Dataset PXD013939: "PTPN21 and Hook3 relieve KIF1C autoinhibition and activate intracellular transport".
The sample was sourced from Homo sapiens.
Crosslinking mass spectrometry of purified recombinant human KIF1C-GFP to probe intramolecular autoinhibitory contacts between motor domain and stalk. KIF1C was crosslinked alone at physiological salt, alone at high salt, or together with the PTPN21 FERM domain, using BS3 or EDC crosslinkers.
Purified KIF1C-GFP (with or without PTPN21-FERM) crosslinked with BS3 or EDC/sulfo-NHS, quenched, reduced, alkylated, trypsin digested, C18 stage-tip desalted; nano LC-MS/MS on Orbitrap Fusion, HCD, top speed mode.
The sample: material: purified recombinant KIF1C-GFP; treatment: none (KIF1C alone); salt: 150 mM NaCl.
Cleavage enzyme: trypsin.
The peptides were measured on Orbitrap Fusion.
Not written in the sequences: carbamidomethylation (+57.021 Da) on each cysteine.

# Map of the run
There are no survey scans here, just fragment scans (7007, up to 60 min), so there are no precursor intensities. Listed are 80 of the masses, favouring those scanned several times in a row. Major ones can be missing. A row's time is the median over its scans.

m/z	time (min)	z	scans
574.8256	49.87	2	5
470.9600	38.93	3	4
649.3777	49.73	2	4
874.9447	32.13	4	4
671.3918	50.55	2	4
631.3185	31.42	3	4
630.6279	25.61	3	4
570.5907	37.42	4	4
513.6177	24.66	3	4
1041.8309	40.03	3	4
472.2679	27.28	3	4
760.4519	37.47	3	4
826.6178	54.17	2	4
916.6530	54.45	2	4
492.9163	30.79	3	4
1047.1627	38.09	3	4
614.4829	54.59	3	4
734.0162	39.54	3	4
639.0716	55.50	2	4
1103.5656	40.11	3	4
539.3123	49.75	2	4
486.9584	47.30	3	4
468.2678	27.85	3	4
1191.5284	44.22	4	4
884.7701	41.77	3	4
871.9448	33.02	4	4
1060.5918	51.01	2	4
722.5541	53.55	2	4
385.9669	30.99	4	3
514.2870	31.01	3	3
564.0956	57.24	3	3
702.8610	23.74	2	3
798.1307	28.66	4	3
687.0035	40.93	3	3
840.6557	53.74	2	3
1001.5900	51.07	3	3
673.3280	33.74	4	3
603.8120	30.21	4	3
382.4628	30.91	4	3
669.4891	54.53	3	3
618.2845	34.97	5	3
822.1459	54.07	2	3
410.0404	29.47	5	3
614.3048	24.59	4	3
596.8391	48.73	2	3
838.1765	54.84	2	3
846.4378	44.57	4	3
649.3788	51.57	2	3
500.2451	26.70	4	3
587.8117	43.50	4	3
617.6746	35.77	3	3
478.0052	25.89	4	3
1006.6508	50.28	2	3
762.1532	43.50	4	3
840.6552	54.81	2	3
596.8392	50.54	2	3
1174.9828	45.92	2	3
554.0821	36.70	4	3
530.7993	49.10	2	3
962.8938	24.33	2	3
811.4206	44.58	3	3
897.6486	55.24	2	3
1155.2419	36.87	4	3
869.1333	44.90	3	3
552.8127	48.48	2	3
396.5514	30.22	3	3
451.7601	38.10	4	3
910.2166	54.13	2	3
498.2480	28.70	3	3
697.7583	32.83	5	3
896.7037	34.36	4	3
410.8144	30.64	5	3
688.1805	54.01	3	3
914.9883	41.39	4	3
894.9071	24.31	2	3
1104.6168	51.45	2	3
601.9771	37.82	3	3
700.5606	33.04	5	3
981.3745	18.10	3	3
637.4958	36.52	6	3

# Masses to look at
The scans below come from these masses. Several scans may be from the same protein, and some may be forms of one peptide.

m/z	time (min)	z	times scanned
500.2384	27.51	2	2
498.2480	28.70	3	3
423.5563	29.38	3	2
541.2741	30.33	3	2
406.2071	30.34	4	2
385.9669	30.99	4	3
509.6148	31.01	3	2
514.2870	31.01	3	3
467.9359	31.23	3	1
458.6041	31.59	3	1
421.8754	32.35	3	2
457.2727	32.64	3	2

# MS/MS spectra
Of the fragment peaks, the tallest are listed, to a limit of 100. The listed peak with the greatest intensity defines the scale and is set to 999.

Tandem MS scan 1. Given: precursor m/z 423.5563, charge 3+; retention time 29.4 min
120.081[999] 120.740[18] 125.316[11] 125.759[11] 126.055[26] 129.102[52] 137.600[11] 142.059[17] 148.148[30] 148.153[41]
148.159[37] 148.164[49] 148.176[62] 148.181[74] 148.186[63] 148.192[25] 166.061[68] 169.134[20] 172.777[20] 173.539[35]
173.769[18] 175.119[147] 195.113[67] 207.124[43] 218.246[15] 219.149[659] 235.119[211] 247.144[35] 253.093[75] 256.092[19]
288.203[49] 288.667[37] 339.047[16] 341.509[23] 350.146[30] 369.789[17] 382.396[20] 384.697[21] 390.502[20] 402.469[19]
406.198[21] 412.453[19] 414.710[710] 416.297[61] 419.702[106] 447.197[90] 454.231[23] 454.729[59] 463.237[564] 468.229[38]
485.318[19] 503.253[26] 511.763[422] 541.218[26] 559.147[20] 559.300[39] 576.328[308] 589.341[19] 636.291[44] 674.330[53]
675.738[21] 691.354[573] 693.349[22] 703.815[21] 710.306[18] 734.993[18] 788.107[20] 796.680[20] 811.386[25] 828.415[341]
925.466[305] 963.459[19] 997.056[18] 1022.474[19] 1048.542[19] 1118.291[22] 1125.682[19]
Peak identities: y1 +R = 175.119, y2 +L = 288.203, y3 +K = 416.297, y4 +C = 576.328, y4^2+ = 288.667, y5 +D = 691.354, y6 +H = 828.415, y6^2+ = 414.710, y7 +P = 925.466, y7^2+ = 463.237, y8^2+ +P = 511.763, y8^3+ = 341.509, b2 +FV = 247.144, y4-NH3 = 559.300, y5-NH3 = 674.330, y6-NH3 = 811.386, y6-NH3^2+ = 406.198, y7-H2O^2+ = 454.231, y8-NH3^2+ = 503.253, a2 = 219.149, int. PP = 195.113, int. PH-CO = 207.124, int. PH = 235.119, int. HD = 253.093, int. PHD = 350.146, int. PPHD = 447.197, int. HDCK = 541.218, imm F = 120.081
Best hit: FVPPHDCKLR - 0.99
Source protein: Kinesin-like protein KIF1C (KIF1C, O43896)

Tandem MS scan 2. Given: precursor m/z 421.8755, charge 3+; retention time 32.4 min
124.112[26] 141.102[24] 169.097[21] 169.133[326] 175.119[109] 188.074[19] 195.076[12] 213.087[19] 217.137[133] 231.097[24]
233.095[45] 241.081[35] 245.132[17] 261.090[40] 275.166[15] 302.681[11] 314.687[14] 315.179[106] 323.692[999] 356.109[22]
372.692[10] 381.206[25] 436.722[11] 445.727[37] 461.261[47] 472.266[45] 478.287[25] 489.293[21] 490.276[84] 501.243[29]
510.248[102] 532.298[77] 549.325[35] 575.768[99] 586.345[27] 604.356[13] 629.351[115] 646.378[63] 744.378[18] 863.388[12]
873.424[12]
Peak identities: y1 +R = 175.119, y3 +FR = 478.287, y4 +A = 549.325, y4^2+ = 275.166, y5 +P = 646.378, y5^2+ = 323.692, y6^2+ +D = 381.206, y7^2+ +E = 445.727, y8^2+ +E = 510.248, y9^2+ +M = 575.768, b2 +LM = 245.132, y3-NH3 = 461.261, y4-NH3 = 532.298, y5-NH3 = 629.351, y5-NH3^2+ = 315.179, y6-NH3 = 744.378, y6-NH3^2+ = 372.692, y7-NH3 = 873.424, y7-H2O^2+ = 436.722, y8-H2O^2+ = 501.243, a2 = 217.137, int. PA-CO = 141.102, int. PA = 169.097, int. DP = 213.087, int. ME-CO = 233.095, int. ME = 261.090, int. PAFR = 472.266
Best hit: LMEEDPAFRR - 0.99
Source protein: Kinesin-like protein KIF1C (KIF1C, O43896)

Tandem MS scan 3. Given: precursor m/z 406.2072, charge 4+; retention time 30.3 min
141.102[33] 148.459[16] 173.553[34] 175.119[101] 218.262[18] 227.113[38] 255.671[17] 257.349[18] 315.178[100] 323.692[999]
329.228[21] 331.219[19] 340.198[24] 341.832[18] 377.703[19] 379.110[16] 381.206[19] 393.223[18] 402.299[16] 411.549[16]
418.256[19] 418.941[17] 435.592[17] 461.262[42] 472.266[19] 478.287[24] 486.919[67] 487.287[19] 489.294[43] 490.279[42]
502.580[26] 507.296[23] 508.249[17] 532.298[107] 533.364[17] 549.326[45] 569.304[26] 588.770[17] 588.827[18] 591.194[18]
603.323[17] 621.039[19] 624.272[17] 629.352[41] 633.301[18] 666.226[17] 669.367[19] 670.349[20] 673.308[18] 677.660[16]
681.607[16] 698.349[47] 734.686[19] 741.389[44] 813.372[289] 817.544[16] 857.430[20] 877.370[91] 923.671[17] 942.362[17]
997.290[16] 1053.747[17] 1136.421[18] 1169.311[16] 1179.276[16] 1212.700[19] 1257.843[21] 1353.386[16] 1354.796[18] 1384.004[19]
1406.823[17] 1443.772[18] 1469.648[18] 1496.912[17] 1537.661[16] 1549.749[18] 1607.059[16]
Compared with scan 2, the neutral mass is about 358.20 Da heavier. Shared peaks include that scan's y1, y3, y4, y5^2+ and y6^2+. Shifted by that mass: that scan's b2 to 603.323 (b5 here).
Peak identities: y1 +R = 175.119, y2 +R = 331.219, y3 +F = 478.287, y4 +A = 549.326, y5^2+ +P = 323.692, y6^2+ +D = 381.206, y12^3+ = 508.249, b5 = 603.323, y3-NH3 = 461.262, y4-NH3 = 532.298, y5-NH3 = 629.352, y5-NH3^2+ = 315.178, int. PAFR = 472.266
Best hit: VSRLM[Oxidation]EEDPAFRR - 0.99
Source protein: Kinesin-like protein KIF1C (KIF1C, O43896)

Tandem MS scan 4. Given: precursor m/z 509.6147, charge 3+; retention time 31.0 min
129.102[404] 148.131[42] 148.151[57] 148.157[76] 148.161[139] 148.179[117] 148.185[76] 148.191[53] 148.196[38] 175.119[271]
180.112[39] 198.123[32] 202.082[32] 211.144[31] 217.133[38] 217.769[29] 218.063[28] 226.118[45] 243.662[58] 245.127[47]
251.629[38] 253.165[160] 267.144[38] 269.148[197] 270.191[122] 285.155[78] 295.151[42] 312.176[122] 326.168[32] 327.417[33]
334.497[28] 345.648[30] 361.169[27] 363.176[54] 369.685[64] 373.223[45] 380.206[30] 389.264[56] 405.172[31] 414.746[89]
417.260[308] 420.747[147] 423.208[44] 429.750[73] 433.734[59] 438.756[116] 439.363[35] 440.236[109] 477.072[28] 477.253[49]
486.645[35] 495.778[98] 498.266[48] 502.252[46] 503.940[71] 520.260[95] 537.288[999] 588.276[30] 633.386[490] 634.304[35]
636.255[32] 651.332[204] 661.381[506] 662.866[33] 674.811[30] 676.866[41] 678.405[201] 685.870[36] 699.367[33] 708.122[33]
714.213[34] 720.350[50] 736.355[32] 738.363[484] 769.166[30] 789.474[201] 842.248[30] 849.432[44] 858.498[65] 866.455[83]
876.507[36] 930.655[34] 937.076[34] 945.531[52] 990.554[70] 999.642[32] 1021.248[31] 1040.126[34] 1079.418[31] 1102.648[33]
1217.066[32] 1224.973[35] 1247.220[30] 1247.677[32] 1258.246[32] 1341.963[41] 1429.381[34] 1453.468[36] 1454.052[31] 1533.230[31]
Peak identities: y1 +R = 175.119, y2 +H = 312.176, y3 +Q = 440.236, y4 +P = 537.288, y4^2+ = 269.148, y5 +N = 651.332, y5^2+ = 326.168, y6 +S = 738.363, y6^2+ = 369.685, y7 +K = 866.455, y7^2+ = 433.734, b2 +LR = 270.191, b3 +F = 417.260, b5 +PF = 661.381, b6 +K = 789.474, b7 +S = 876.507, b7^2+ = 438.756, b8 +N = 990.554, b8^2+ = 495.778, b11^2+ +PQH = 676.866, y2-NH3 = 295.151, y3-NH3 = 423.208, y4-NH3 = 520.260, y5-NH3 = 634.304, y6-H2O = 720.350, y6-NH3^2+ = 361.169, y7-NH3 = 849.432, y8-H2O^2+ = 498.266, b2-NH3 = 253.165, b7-H2O = 858.498, b7-H2O^2+ = 429.750, a3 = 389.264, a5 = 633.386, precursor-NH3^3+ = 503.940, int. PQ-CO = 198.123, int. SN = 202.082, int. FP-CO = 217.133, int. PQ = 226.118, int. FP = 245.127, int. PQH = 363.176, int. PFK = 373.223
Best hit: LRFPFKSNPQHR - 0.99
Source protein: Kinesin-like protein KIF1C (KIF1C, O43896)

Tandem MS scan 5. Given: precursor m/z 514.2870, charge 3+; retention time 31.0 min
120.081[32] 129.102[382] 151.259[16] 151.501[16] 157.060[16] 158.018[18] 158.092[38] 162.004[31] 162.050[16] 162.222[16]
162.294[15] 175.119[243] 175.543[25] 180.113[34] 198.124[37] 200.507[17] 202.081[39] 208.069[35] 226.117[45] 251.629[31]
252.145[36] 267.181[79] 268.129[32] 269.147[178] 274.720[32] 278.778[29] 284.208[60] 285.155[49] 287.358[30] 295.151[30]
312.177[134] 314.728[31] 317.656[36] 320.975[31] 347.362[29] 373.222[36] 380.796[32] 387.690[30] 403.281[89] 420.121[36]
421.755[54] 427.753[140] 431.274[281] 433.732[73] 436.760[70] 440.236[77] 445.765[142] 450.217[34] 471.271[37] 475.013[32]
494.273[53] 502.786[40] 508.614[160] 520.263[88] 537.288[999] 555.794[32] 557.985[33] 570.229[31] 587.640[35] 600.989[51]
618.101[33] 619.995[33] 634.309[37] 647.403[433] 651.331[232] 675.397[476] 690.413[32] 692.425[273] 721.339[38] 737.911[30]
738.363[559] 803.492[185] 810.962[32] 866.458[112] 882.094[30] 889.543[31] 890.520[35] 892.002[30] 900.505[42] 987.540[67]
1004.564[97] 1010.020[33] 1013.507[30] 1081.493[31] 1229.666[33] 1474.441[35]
Against scan 4, this peptide measures about 14.02 Da heavier. The peaks in common include scan 4's y2, y3, y4, y4^2+, y5, y6, y7 and y7^2+. Shifted by that mass: scan 4's b2 to 284.208, b3 to 431.274, b5 to 675.397, b6 to 803.492, b7 to 890.520.
Peak identities: y1 +R = 175.119, y2 +H = 312.177, y3 +Q = 440.236, y4 +P = 537.288, y4^2+ = 269.147, y5 +N = 651.331, y6 +S = 738.363, y7 +K = 866.458, y7^2+ = 433.732, y9^2+ +PF = 555.794, b2 +LR[Methyl] = 284.208, b3 +F = 431.274, b5 +PF = 675.397, b6 +K = 803.492, b7 +S = 890.520, b7^2+ = 445.765, b8 +N = 1004.564, b8^2+ = 502.786, b10 +PQ = 1229.666, y1-NH3 = 158.092, y2-NH3 = 295.151, y4-NH3 = 520.263, y5-NH3 = 634.309, y5-NH3^2+ = 317.656, y6-NH3 = 721.339, b2-NH3 = 267.181, b7-H2O^2+ = 436.760, b8-NH3 = 987.540, b8-NH3^2+ = 494.273, a3 = 403.281, a5 = 647.403, precursor-NH3^3+ = 508.614, int. PQ-CO = 198.124, int. SN = 202.081, int. PQ = 226.117, int. PFK = 373.222, imm F = 120.081
Best hit: LR[Methyl]FPFKSNPQHR - 0.90
Source protein: Kinesin-like protein KIF1C (KIF1C, O43896)

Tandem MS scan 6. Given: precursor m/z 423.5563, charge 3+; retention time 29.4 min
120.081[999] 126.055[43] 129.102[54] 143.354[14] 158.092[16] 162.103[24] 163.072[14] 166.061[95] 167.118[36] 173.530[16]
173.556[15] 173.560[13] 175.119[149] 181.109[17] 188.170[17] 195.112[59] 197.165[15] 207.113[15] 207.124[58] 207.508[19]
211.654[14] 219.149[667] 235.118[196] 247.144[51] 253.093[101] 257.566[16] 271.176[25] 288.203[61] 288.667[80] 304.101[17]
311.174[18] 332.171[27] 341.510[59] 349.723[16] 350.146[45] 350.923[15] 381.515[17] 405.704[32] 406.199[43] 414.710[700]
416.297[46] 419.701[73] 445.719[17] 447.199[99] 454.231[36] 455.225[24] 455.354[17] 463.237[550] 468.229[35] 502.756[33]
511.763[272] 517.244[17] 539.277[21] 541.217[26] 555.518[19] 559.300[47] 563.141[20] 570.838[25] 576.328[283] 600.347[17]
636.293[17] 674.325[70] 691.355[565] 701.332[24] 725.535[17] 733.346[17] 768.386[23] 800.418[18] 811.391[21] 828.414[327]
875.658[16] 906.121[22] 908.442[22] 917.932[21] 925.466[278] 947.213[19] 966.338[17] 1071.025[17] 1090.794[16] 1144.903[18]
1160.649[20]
Same precursor as scan 1 and at about the same time. Recurring here: that scan's y4^2+, y5, y6, y6^2+, y7, y7^2+, y8^2+ and y8^3+.
Peak identities: y1 +R = 175.119, y2 +L = 288.203, y3 +K = 416.297, y4 +C = 576.328, y4^2+ = 288.667, y5 +D = 691.355, y6 +H = 828.414, y6^2+ = 414.710, y7 +P = 925.466, y7^2+ = 463.237, y8^2+ +P = 511.763, y8^3+ = 341.510, b2 +FV = 247.144, y1-NH3 = 158.092, y2-NH3 = 271.176, y4-NH3 = 559.300, y5-NH3 = 674.325, y6-NH3 = 811.391, y6-H2O^2+ = 405.704, y6-NH3^2+ = 406.199, y7-NH3 = 908.442, y7-H2O^2+ = 454.231, y8-H2O^2+ = 502.756, a2 = 219.149, int. PP-CO = 167.118, int. PP = 195.112, int. PH-CO = 207.124, int. PH = 235.118, int. HD = 253.093, int. PPH = 332.171, int. PHD = 350.146, int. PPHD = 447.199, int. DCKL = 517.244, int. HDCK = 541.217, imm F = 120.081
Best hit: FVPPHDCKLR - 0.99
Source protein: Kinesin-like protein KIF1C (KIF1C, O43896)

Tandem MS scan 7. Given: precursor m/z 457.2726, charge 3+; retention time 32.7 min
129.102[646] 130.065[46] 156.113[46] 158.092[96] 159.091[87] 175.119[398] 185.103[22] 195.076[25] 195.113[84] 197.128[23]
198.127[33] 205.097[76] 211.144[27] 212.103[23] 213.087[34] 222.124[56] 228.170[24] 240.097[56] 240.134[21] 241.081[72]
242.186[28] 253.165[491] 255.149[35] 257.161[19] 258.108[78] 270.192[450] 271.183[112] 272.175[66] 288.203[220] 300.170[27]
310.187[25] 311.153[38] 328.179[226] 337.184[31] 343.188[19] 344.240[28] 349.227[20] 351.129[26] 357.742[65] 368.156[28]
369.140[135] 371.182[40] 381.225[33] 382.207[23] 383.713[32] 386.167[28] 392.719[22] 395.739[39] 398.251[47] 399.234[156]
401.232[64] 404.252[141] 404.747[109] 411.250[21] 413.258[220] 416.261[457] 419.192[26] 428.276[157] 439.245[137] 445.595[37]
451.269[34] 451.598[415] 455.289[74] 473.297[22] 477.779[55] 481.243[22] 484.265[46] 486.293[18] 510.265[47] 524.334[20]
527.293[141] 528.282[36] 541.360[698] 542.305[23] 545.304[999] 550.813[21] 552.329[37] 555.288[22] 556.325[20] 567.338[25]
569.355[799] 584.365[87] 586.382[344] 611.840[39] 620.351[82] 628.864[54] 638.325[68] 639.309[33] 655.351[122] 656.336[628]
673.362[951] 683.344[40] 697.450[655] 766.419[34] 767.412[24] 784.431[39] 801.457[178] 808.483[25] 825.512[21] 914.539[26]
Peak identities: y1 +R = 175.119, y2 +L = 288.203, y3 +Q = 416.261, y4 +E = 545.304, y5 +Q = 673.362, y5^2+ = 337.184, y6 +K = 801.457, y6^2+ = 401.232, y7 +L = 914.539, y8^2+ +W = 550.813, y9^2+ +R = 628.864, b2 +LR = 270.192, b4 +WL = 569.355, b5 +K = 697.450, b5^2+ = 349.227, b6 +Q = 825.512, b6^2+ = 413.258, b7^2+ +E = 477.779, y1-NH3 = 158.092, y3-H2O = 398.251, y3-NH3 = 399.234, y4-H2O = 527.293, y4-NH3 = 528.282, y5-H2O = 655.351, y5-NH3 = 656.336, y5-H2O^2+ = 328.179, y6-NH3 = 784.431, y6-NH3^2+ = 392.719, y8-NH3^2+ = 542.305, y9-NH3^2+ = 620.351, b2-NH3 = 253.165, b3-NH3 = 439.245, b4-NH3 = 552.329, b6-NH3 = 808.483, b6-H2O^2+ = 404.252, b6-NH3^2+ = 404.747, a3 = 428.276, a4 = 541.360, precursor-H2O^3+ = 451.269, precursor-NH3^3+ = 451.598, int. QE-H2O = 240.097, int. LK = 242.186, int. KQ = 257.161, int. QE = 258.108, int. WL-CO = 272.175, int. WL = 300.170, int. RW = 343.188, int. QEQ-H2O = 368.156, int. QEQ = 386.167, int. WLKQ = 556.325, int. RWLK = 584.365, imm W = 159.091
Best hit: LRWLKQEQLR - 0.99
Source protein: Kinesin-like protein KIF1C (KIF1C, O43896)

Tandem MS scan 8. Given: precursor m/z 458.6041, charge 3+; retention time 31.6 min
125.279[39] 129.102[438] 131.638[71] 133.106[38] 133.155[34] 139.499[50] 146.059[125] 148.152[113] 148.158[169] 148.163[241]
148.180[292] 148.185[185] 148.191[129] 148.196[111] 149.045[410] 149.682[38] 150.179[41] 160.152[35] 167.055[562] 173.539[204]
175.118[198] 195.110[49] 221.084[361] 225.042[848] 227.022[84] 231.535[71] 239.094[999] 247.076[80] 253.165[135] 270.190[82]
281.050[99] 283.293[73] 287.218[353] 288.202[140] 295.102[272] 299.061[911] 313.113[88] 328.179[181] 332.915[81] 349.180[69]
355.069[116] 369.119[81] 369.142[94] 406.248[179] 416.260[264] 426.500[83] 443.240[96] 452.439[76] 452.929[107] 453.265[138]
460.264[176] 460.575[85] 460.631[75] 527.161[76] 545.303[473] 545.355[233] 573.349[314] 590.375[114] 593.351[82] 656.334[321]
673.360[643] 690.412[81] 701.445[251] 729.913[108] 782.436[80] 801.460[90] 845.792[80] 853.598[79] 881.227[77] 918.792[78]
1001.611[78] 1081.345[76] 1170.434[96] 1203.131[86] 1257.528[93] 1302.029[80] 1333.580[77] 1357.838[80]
Compared with scan 7, this peptide measures about 3.99 Da heavier. Recurring here: scan 7's b2, y1, y2, y3, y4, y5 and y6. Shifted by that mass: scan 7's b4 to 573.349, b5 to 701.445.
Peak identities: y1 +R = 175.118, y2 +L = 288.202, y3 +Q = 416.260, y4 +E = 545.303, y5 +Q = 673.360, y6 +K = 801.460, b2 +LR = 270.190, b3 +W[Trp->Kynurenin] = 460.264, b4 +L = 573.349, b5 +K = 701.445, y5-NH3 = 656.334, y5-H2O^2+ = 328.179, b2-NH3 = 253.165, b3-NH3 = 443.240, b6-H2O^2+ = 406.248, a4 = 545.355, precursor-NH3^3+ = 452.929, precursor-NH3^3+ isotope = 453.265
Best hit: LRW[Trp->Kynurenin]LKQEQLR - 0.90
Source protein: Kinesin-like protein KIF1C (KIF1C, O43896)

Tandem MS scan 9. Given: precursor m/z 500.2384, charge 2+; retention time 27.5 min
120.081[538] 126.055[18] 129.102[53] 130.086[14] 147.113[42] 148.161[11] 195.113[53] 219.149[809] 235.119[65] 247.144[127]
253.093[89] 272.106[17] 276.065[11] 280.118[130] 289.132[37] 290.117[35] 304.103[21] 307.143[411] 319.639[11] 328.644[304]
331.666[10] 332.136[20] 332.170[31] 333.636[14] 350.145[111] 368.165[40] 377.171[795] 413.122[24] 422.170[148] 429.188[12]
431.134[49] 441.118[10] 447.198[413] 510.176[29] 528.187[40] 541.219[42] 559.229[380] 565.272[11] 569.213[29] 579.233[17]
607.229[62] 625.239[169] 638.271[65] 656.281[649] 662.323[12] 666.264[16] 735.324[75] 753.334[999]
Compared with scan 1, this peptide measures about 269.18 Da lighter. Shared peaks include that scan's b2. Moved by the same mass, divided by the ion's charge: that scan's y3 to 147.113 (y1 here), y4 to 307.143 (y2 here), y5 to 422.170 (y3 here), y6 to 559.229 (y4 here), y6^2+ to 280.118 (y4^2+ here).
Peak identities: y1 +K = 147.113, y2 +C = 307.143, y3 +D = 422.170, y4 +H = 559.229, y4^2+ = 280.118, y5 +P = 656.281, y5^2+ = 328.644, y6 +P = 753.334, y6^2+ = 377.171, b2 +FV = 247.144, y1-H2O = 129.102, y1-NH3 = 130.086, y2-H2O = 289.132, y2-NH3 = 290.117, y4-H2O = 541.219, y5-H2O = 638.271, y5-H2O^2+ = 319.639, y6-H2O = 735.324, y6-H2O^2+ = 368.165, a2 = 219.149, int. PP = 195.113, int. PH = 235.119, int. HD = 253.093, int. DC = 276.065, int. PPH = 332.170, int. PHD = 350.145, int. HDC = 413.122, int. PPHD = 447.198, int. PHDC = 510.176, int. PPHDC = 607.229, imm F = 120.081
Best hit: FVPPHDCK - 0.99
Source protein: Kinesin-like protein KIF1C (KIF1C, O43896)

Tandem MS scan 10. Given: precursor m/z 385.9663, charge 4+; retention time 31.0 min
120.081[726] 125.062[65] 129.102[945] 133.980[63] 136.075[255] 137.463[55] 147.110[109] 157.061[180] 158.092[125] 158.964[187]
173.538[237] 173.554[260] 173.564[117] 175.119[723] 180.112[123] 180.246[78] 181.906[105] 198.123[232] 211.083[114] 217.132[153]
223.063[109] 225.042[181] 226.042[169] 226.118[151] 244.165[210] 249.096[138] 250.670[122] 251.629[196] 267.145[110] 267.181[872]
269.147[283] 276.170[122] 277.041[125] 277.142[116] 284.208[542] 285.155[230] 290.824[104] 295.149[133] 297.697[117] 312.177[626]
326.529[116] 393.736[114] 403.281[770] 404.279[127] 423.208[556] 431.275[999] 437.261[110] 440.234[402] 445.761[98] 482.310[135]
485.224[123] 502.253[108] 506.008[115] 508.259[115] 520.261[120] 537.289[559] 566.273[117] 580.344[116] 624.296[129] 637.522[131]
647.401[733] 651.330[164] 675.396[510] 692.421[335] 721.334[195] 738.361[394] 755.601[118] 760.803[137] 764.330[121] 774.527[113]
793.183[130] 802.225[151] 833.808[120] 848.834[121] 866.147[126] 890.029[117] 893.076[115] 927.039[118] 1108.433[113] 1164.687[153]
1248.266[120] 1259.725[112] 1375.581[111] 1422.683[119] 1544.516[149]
Same neutral mass as scan 5, at another charge and at about the same time. Shared peaks include scan 5's b7^2+, y1, y2, y3, y4, y4^2+, y5 and y6.
Peak identities: y1 +R = 175.119, y2 +H = 312.177, y3 +Q = 440.234, y4 +P = 537.289, y4^2+ = 269.147, y5 +N = 651.330, y6 +S = 738.361, b2 +LR[Methyl] = 284.208, b3 +F = 431.275, b5 +PF = 675.396, b7^2+ +KS = 445.761, y1-NH3 = 158.092, y2-NH3 = 295.149, y3-NH3 = 423.208, y4-NH3 = 520.261, y6-NH3 = 721.334, b2-NH3 = 267.181, b6-NH3^2+ = 393.736, a3 = 403.281, a5 = 647.401, int. PQ-CO = 198.123, int. PQ = 226.118, int. FK = 276.170, imm F = 120.081
Best hit: LR[Methyl]FPFKSNPQHR - 0.90
Source protein: Kinesin-like protein KIF1C (KIF1C, O43896)

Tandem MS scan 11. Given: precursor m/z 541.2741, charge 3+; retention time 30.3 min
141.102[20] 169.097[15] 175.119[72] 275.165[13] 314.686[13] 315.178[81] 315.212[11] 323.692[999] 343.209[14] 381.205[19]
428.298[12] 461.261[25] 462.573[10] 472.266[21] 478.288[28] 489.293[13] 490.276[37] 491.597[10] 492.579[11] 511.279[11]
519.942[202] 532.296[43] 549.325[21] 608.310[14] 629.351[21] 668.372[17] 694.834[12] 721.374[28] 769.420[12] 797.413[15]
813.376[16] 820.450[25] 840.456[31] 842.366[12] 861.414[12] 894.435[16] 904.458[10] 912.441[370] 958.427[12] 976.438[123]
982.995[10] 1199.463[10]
The same neutral mass as scan 3, at another charge and at about the same time. Recurring here: that scan's y1, y3, y4, y5^2+ and y6^2+.
Peak identities: y1 +R = 175.119, y3 +FR = 478.288, y4 +A = 549.325, y4^2+ = 275.165, y5^2+ +P = 323.692, y6^2+ +D = 381.205, b3 +VSR = 343.209, b7 = 861.414, b8 +D = 976.438, y3-NH3 = 461.261, y4-NH3 = 532.296, y5-NH3 = 629.351, y5-NH3^2+ = 315.178, b2-H2O = 169.097, b6-CH4SO = 668.372, b7-CH4SO = 797.413, b8-CH4SO = 912.441, b8-H2O = 958.427, a3 = 315.212, precursor-CH4SO^3+ = 519.942, int. PAFR = 472.266
Best hit: VSRLM[Oxidation]EEDPAFRR - 0.99
Source protein: Kinesin-like protein KIF1C (KIF1C, O43896)

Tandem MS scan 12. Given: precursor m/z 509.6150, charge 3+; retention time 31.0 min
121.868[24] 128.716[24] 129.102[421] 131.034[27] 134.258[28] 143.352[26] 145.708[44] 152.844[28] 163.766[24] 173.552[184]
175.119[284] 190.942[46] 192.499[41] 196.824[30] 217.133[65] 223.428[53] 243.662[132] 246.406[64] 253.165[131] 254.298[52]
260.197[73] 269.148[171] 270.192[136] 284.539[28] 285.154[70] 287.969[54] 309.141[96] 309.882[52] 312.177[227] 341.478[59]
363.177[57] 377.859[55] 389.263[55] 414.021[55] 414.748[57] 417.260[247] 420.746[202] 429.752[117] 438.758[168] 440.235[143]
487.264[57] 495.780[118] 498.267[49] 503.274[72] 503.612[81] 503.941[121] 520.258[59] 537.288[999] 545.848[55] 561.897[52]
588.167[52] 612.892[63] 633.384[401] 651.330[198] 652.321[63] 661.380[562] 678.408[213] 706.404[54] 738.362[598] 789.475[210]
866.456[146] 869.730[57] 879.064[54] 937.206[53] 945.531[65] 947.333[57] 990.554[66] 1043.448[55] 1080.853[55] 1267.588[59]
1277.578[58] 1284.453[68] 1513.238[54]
The same precursor as scan 4 and at about the same time. Recurring here: scan 4's y1, y2, y3, y4, y4^2+, y5, y6 and y7.
Peak identities: y1 +R = 175.119, y2 +H = 312.177, y3 +Q = 440.235, y4 +P = 537.288, y4^2+ = 269.148, y5 +N = 651.330, y6 +S = 738.362, y7 +K = 866.456, b2 +LR = 270.192, b3 +F = 417.260, b5 +PF = 661.380, b6 +K = 789.475, b7^2+ +S = 438.758, b8 +N = 990.554, b8^2+ = 495.780, y4-NH3 = 520.258, b2-NH3 = 253.165, b7-H2O^2+ = 429.752, b8-NH3^2+ = 487.264, a3 = 389.263, a5 = 633.384, precursor-H2O^3+ = 503.612, precursor-NH3^3+ = 503.941, int. PQH = 363.177
Best hit: LRFPFKSNPQHR - 0.99
Source protein: Kinesin-like protein KIF1C (KIF1C, O43896)

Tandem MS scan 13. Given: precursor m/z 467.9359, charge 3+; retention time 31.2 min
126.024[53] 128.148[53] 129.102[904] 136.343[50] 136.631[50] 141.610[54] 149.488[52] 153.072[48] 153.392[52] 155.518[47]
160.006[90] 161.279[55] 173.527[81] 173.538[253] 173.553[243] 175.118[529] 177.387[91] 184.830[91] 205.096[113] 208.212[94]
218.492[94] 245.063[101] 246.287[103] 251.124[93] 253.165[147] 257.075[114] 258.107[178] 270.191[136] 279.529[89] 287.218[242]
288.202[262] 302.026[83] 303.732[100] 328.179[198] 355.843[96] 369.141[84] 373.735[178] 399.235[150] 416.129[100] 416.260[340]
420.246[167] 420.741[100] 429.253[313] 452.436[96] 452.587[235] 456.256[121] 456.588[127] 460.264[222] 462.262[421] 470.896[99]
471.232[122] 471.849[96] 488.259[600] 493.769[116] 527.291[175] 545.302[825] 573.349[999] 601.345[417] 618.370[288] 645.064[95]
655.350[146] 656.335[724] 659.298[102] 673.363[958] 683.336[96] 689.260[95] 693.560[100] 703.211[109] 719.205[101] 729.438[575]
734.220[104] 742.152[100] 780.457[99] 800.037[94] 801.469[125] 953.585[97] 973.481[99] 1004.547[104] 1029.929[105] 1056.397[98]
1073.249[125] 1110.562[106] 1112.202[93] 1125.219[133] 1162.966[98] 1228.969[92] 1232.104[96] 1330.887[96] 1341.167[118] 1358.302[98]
Relative to scan 7, this peptide measures about 31.99 Da heavier. The peaks in common include scan 7's b2, y1, y2, y3, y4 and y5. Shifted by that mass, divided by the ion's charge: scan 7's b4 to 601.345, b5 to 729.438, b6^2+ to 429.253, b7^2+ to 493.769.
Peak identities: y1 +R = 175.118, y2 +L = 288.202, y3 +Q = 416.260, y4 +E = 545.302, y5 +Q = 673.363, b2 +LR = 270.191, b3 +W[Dioxidation] = 488.259, b4 +L = 601.345, b5 +K = 729.438, b6^2+ +Q = 429.253, b7^2+ +E = 493.769, y3-NH3 = 399.235, y4-H2O = 527.291, y5-H2O = 655.350, y5-NH3 = 656.335, y5-H2O^2+ = 328.179, b2-NH3 = 253.165, b3-NH3 = 471.232, b6-H2O^2+ = 420.246, b6-NH3^2+ = 420.741, a3 = 460.264, a4 = 573.349, precursor-NH3^3+ = 462.262, int. QE = 258.107
Best hit: LRW[Dioxidation]LKQEQLR - 0.90
Source protein: Kinesin-like protein KIF1C (KIF1C, O43896)

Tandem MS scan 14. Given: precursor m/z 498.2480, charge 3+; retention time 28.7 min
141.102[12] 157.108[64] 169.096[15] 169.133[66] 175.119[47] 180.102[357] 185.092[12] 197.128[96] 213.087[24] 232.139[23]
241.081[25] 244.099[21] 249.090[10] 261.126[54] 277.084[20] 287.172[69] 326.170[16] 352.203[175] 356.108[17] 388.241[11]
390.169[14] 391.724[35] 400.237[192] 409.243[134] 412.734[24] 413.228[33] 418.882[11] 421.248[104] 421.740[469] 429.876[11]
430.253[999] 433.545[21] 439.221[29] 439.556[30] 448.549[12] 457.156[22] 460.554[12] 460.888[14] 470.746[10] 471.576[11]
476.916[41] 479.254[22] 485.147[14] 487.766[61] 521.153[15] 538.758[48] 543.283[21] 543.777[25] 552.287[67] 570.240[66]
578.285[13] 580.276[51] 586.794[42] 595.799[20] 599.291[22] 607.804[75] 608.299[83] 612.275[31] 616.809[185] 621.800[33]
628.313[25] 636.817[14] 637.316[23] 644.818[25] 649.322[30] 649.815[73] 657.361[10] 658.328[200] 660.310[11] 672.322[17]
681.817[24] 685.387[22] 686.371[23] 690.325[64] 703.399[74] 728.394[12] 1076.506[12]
Peak identities: y1 +R = 175.119, y2 +G = 232.139, y3 +R = 388.241, y7^2+ = 430.253, y8^2+ +D = 487.766, y9^2+ +E = 552.287, y10^2+ +E = 616.809, y11^2+ +M[Oxidation] = 690.325, y11^3+ = 460.554, b2 +LM[Oxidation] = 261.126, b3 +E = 390.169, y1-H2O = 157.108, y7-NH3^2+ = 421.740, y8-NH3^2+ = 479.254, y9-H2O^2+ = 543.283, y9-NH3^2+ = 543.777, y10-H2O^2+ = 607.804, y10-NH3^2+ = 608.299, y11-CH4SO^2+ = 658.328, y11-NH3^2+ = 681.817, b2-CH4SO = 197.128, b3-CH4SO = 326.170, b5-CH4SO = 570.240, precursor-CH4SO^3+ = 476.916, int. PA-CO = 141.102, int. PA = 169.096, int. DP-CO = 185.092, int. DP = 213.087, int. M[Oxidation]E-CO = 249.090, int. M[Oxidation]E = 277.084, int. M[Oxidation]EED = 521.153, int. PAFRRG = 685.387, y11^3+ isotope = 460.888
Best hit: LM[Oxidation]EEDPAFRRGR - 0.99
Source protein: Kinesin-like protein KIF1C (KIF1C, O43896)

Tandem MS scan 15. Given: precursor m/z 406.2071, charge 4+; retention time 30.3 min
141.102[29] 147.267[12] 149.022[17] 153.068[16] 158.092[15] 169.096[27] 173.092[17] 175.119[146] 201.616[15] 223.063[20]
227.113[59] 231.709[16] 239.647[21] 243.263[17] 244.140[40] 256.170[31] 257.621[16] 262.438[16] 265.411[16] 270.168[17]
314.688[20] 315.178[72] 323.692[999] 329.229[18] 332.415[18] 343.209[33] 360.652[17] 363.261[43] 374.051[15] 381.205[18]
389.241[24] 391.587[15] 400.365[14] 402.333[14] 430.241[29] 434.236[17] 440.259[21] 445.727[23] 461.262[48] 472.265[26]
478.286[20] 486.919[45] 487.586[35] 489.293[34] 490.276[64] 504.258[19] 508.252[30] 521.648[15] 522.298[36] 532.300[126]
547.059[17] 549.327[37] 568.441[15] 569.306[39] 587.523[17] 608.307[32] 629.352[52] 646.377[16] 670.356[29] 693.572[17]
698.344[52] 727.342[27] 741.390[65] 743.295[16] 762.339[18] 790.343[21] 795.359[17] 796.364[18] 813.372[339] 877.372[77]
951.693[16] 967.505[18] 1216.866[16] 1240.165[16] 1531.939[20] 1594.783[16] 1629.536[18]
The same precursor as scan 3 and at about the same time. Shared peaks include that scan's y1, y3, y4, y5^2+, y6^2+ and y12^3+.
Peak identities: y1 +R = 175.119, y3 +FR = 478.286, y3^2+ = 239.647, y4 +A = 549.327, y5 +P = 646.377, y5^2+ = 323.692, y6^2+ +D = 381.205, y7^2+ +E = 445.727, y12^3+ = 508.252, b3 +VSR = 343.209, y1-NH3 = 158.092, y3-NH3 = 461.262, y4-NH3 = 532.300, y5-NH3 = 629.352, y5-NH3^2+ = 315.178, b2-H2O = 169.096, int. SR = 244.140, int. PAFR = 472.265, int. SRLM[Oxidation] = 504.258
Best hit: VSRLM[Oxidation]EEDPAFRR - 0.99
Source protein: Kinesin-like protein KIF1C (KIF1C, O43896)

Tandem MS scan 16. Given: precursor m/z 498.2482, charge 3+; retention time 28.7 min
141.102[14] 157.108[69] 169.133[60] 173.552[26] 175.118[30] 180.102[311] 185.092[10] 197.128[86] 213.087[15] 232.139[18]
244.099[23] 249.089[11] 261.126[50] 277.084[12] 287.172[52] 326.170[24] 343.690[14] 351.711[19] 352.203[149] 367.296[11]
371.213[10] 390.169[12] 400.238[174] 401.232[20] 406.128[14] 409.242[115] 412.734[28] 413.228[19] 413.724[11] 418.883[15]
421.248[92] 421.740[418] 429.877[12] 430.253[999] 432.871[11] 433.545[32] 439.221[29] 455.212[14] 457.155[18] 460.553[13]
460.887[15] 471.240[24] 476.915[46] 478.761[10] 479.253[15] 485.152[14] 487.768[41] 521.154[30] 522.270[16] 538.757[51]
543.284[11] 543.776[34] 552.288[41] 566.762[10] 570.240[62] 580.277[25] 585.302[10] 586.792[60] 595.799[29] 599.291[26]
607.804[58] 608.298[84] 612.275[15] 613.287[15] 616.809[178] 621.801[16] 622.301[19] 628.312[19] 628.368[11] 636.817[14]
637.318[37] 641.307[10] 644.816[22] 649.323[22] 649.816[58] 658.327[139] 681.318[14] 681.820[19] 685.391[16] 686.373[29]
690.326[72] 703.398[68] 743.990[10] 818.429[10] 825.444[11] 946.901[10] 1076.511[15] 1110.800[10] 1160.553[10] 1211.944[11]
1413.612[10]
The same precursor as scan 14 and at about the same time. The peaks in common include scan 14's y1, y2, y7^2+, y8^2+, y9^2+, y10^2+, y11^2+ and y11^3+.
Peak identities: y1 +R = 175.118, y2 +G = 232.139, y7^2+ = 430.253, y8^2+ +D = 487.768, y9^2+ +E = 552.288, y10^2+ +E = 616.809, y11^2+ +M[Oxidation] = 690.326, y11^3+ = 460.553, b2 +LM[Oxidation] = 261.126, b3 +E = 390.169, y1-H2O = 157.108, y3-NH3 = 371.213, y7-NH3^2+ = 421.740, y8-H2O^2+ = 478.761, y8-NH3^2+ = 479.253, y9-H2O^2+ = 543.284, y9-NH3^2+ = 543.776, y10-H2O^2+ = 607.804, y10-NH3^2+ = 608.298, y11-CH4SO^2+ = 658.327, y11-H2O^2+ = 681.318, b2-CH4SO = 197.128, b3-CH4SO = 326.170, b4-CH4SO = 455.212, b5-CH4SO = 570.240, b10-H2O^2+ = 622.301, precursor-CH4SO^3+ = 476.915, int. DP-CO = 185.092, int. DP = 213.087, int. M[Oxidation]E-CO = 249.089, int. M[Oxidation]E = 277.084, int. M[Oxidation]EE = 406.128, int. M[Oxidation]EED = 521.154, int. PAFRR = 628.368, int. PAFRRG = 685.391, y11^3+ isotope = 460.887, y11-H2O^2+ isotope = 681.820
Best hit: LM[Oxidation]EEDPAFRRGR - 0.99
Source protein: Kinesin-like protein KIF1C (KIF1C, O43896)

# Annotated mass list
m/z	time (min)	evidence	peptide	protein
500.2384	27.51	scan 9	FVPPHDCK	KIF1C
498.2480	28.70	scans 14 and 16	LM[Oxidation]EEDPAFRRGR	KIF1C
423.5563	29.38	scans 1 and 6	FVPPHDCKLR	KIF1C
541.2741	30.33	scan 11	VSRLM[Oxidation]EEDPAFRR	KIF1C
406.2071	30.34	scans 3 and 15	VSRLM[Oxidation]EEDPAFRR	KIF1C
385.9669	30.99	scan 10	LR[Methyl]FPFKSNPQHR	KIF1C
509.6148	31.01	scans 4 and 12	LRFPFKSNPQHR	KIF1C
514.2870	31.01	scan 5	LR[Methyl]FPFKSNPQHR	KIF1C
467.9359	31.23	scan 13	LRW[Dioxidation]LKQEQLR	KIF1C
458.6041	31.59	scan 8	LRW[Trp->Kynurenin]LKQEQLR	KIF1C
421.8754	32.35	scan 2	LMEEDPAFRR	KIF1C
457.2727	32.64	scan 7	LRWLKQEQLR	KIF1C

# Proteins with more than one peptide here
- Scans 1, 2, 3, 4, 5, 6, 7, 8, 9, 10, 11, 12, 13, 14, 15 and 16: 7 peptides of Kinesin-like protein KIF1C (KIF1C, O43896). These scans cover residues 924-948 and 969-988 of its 1103 residues.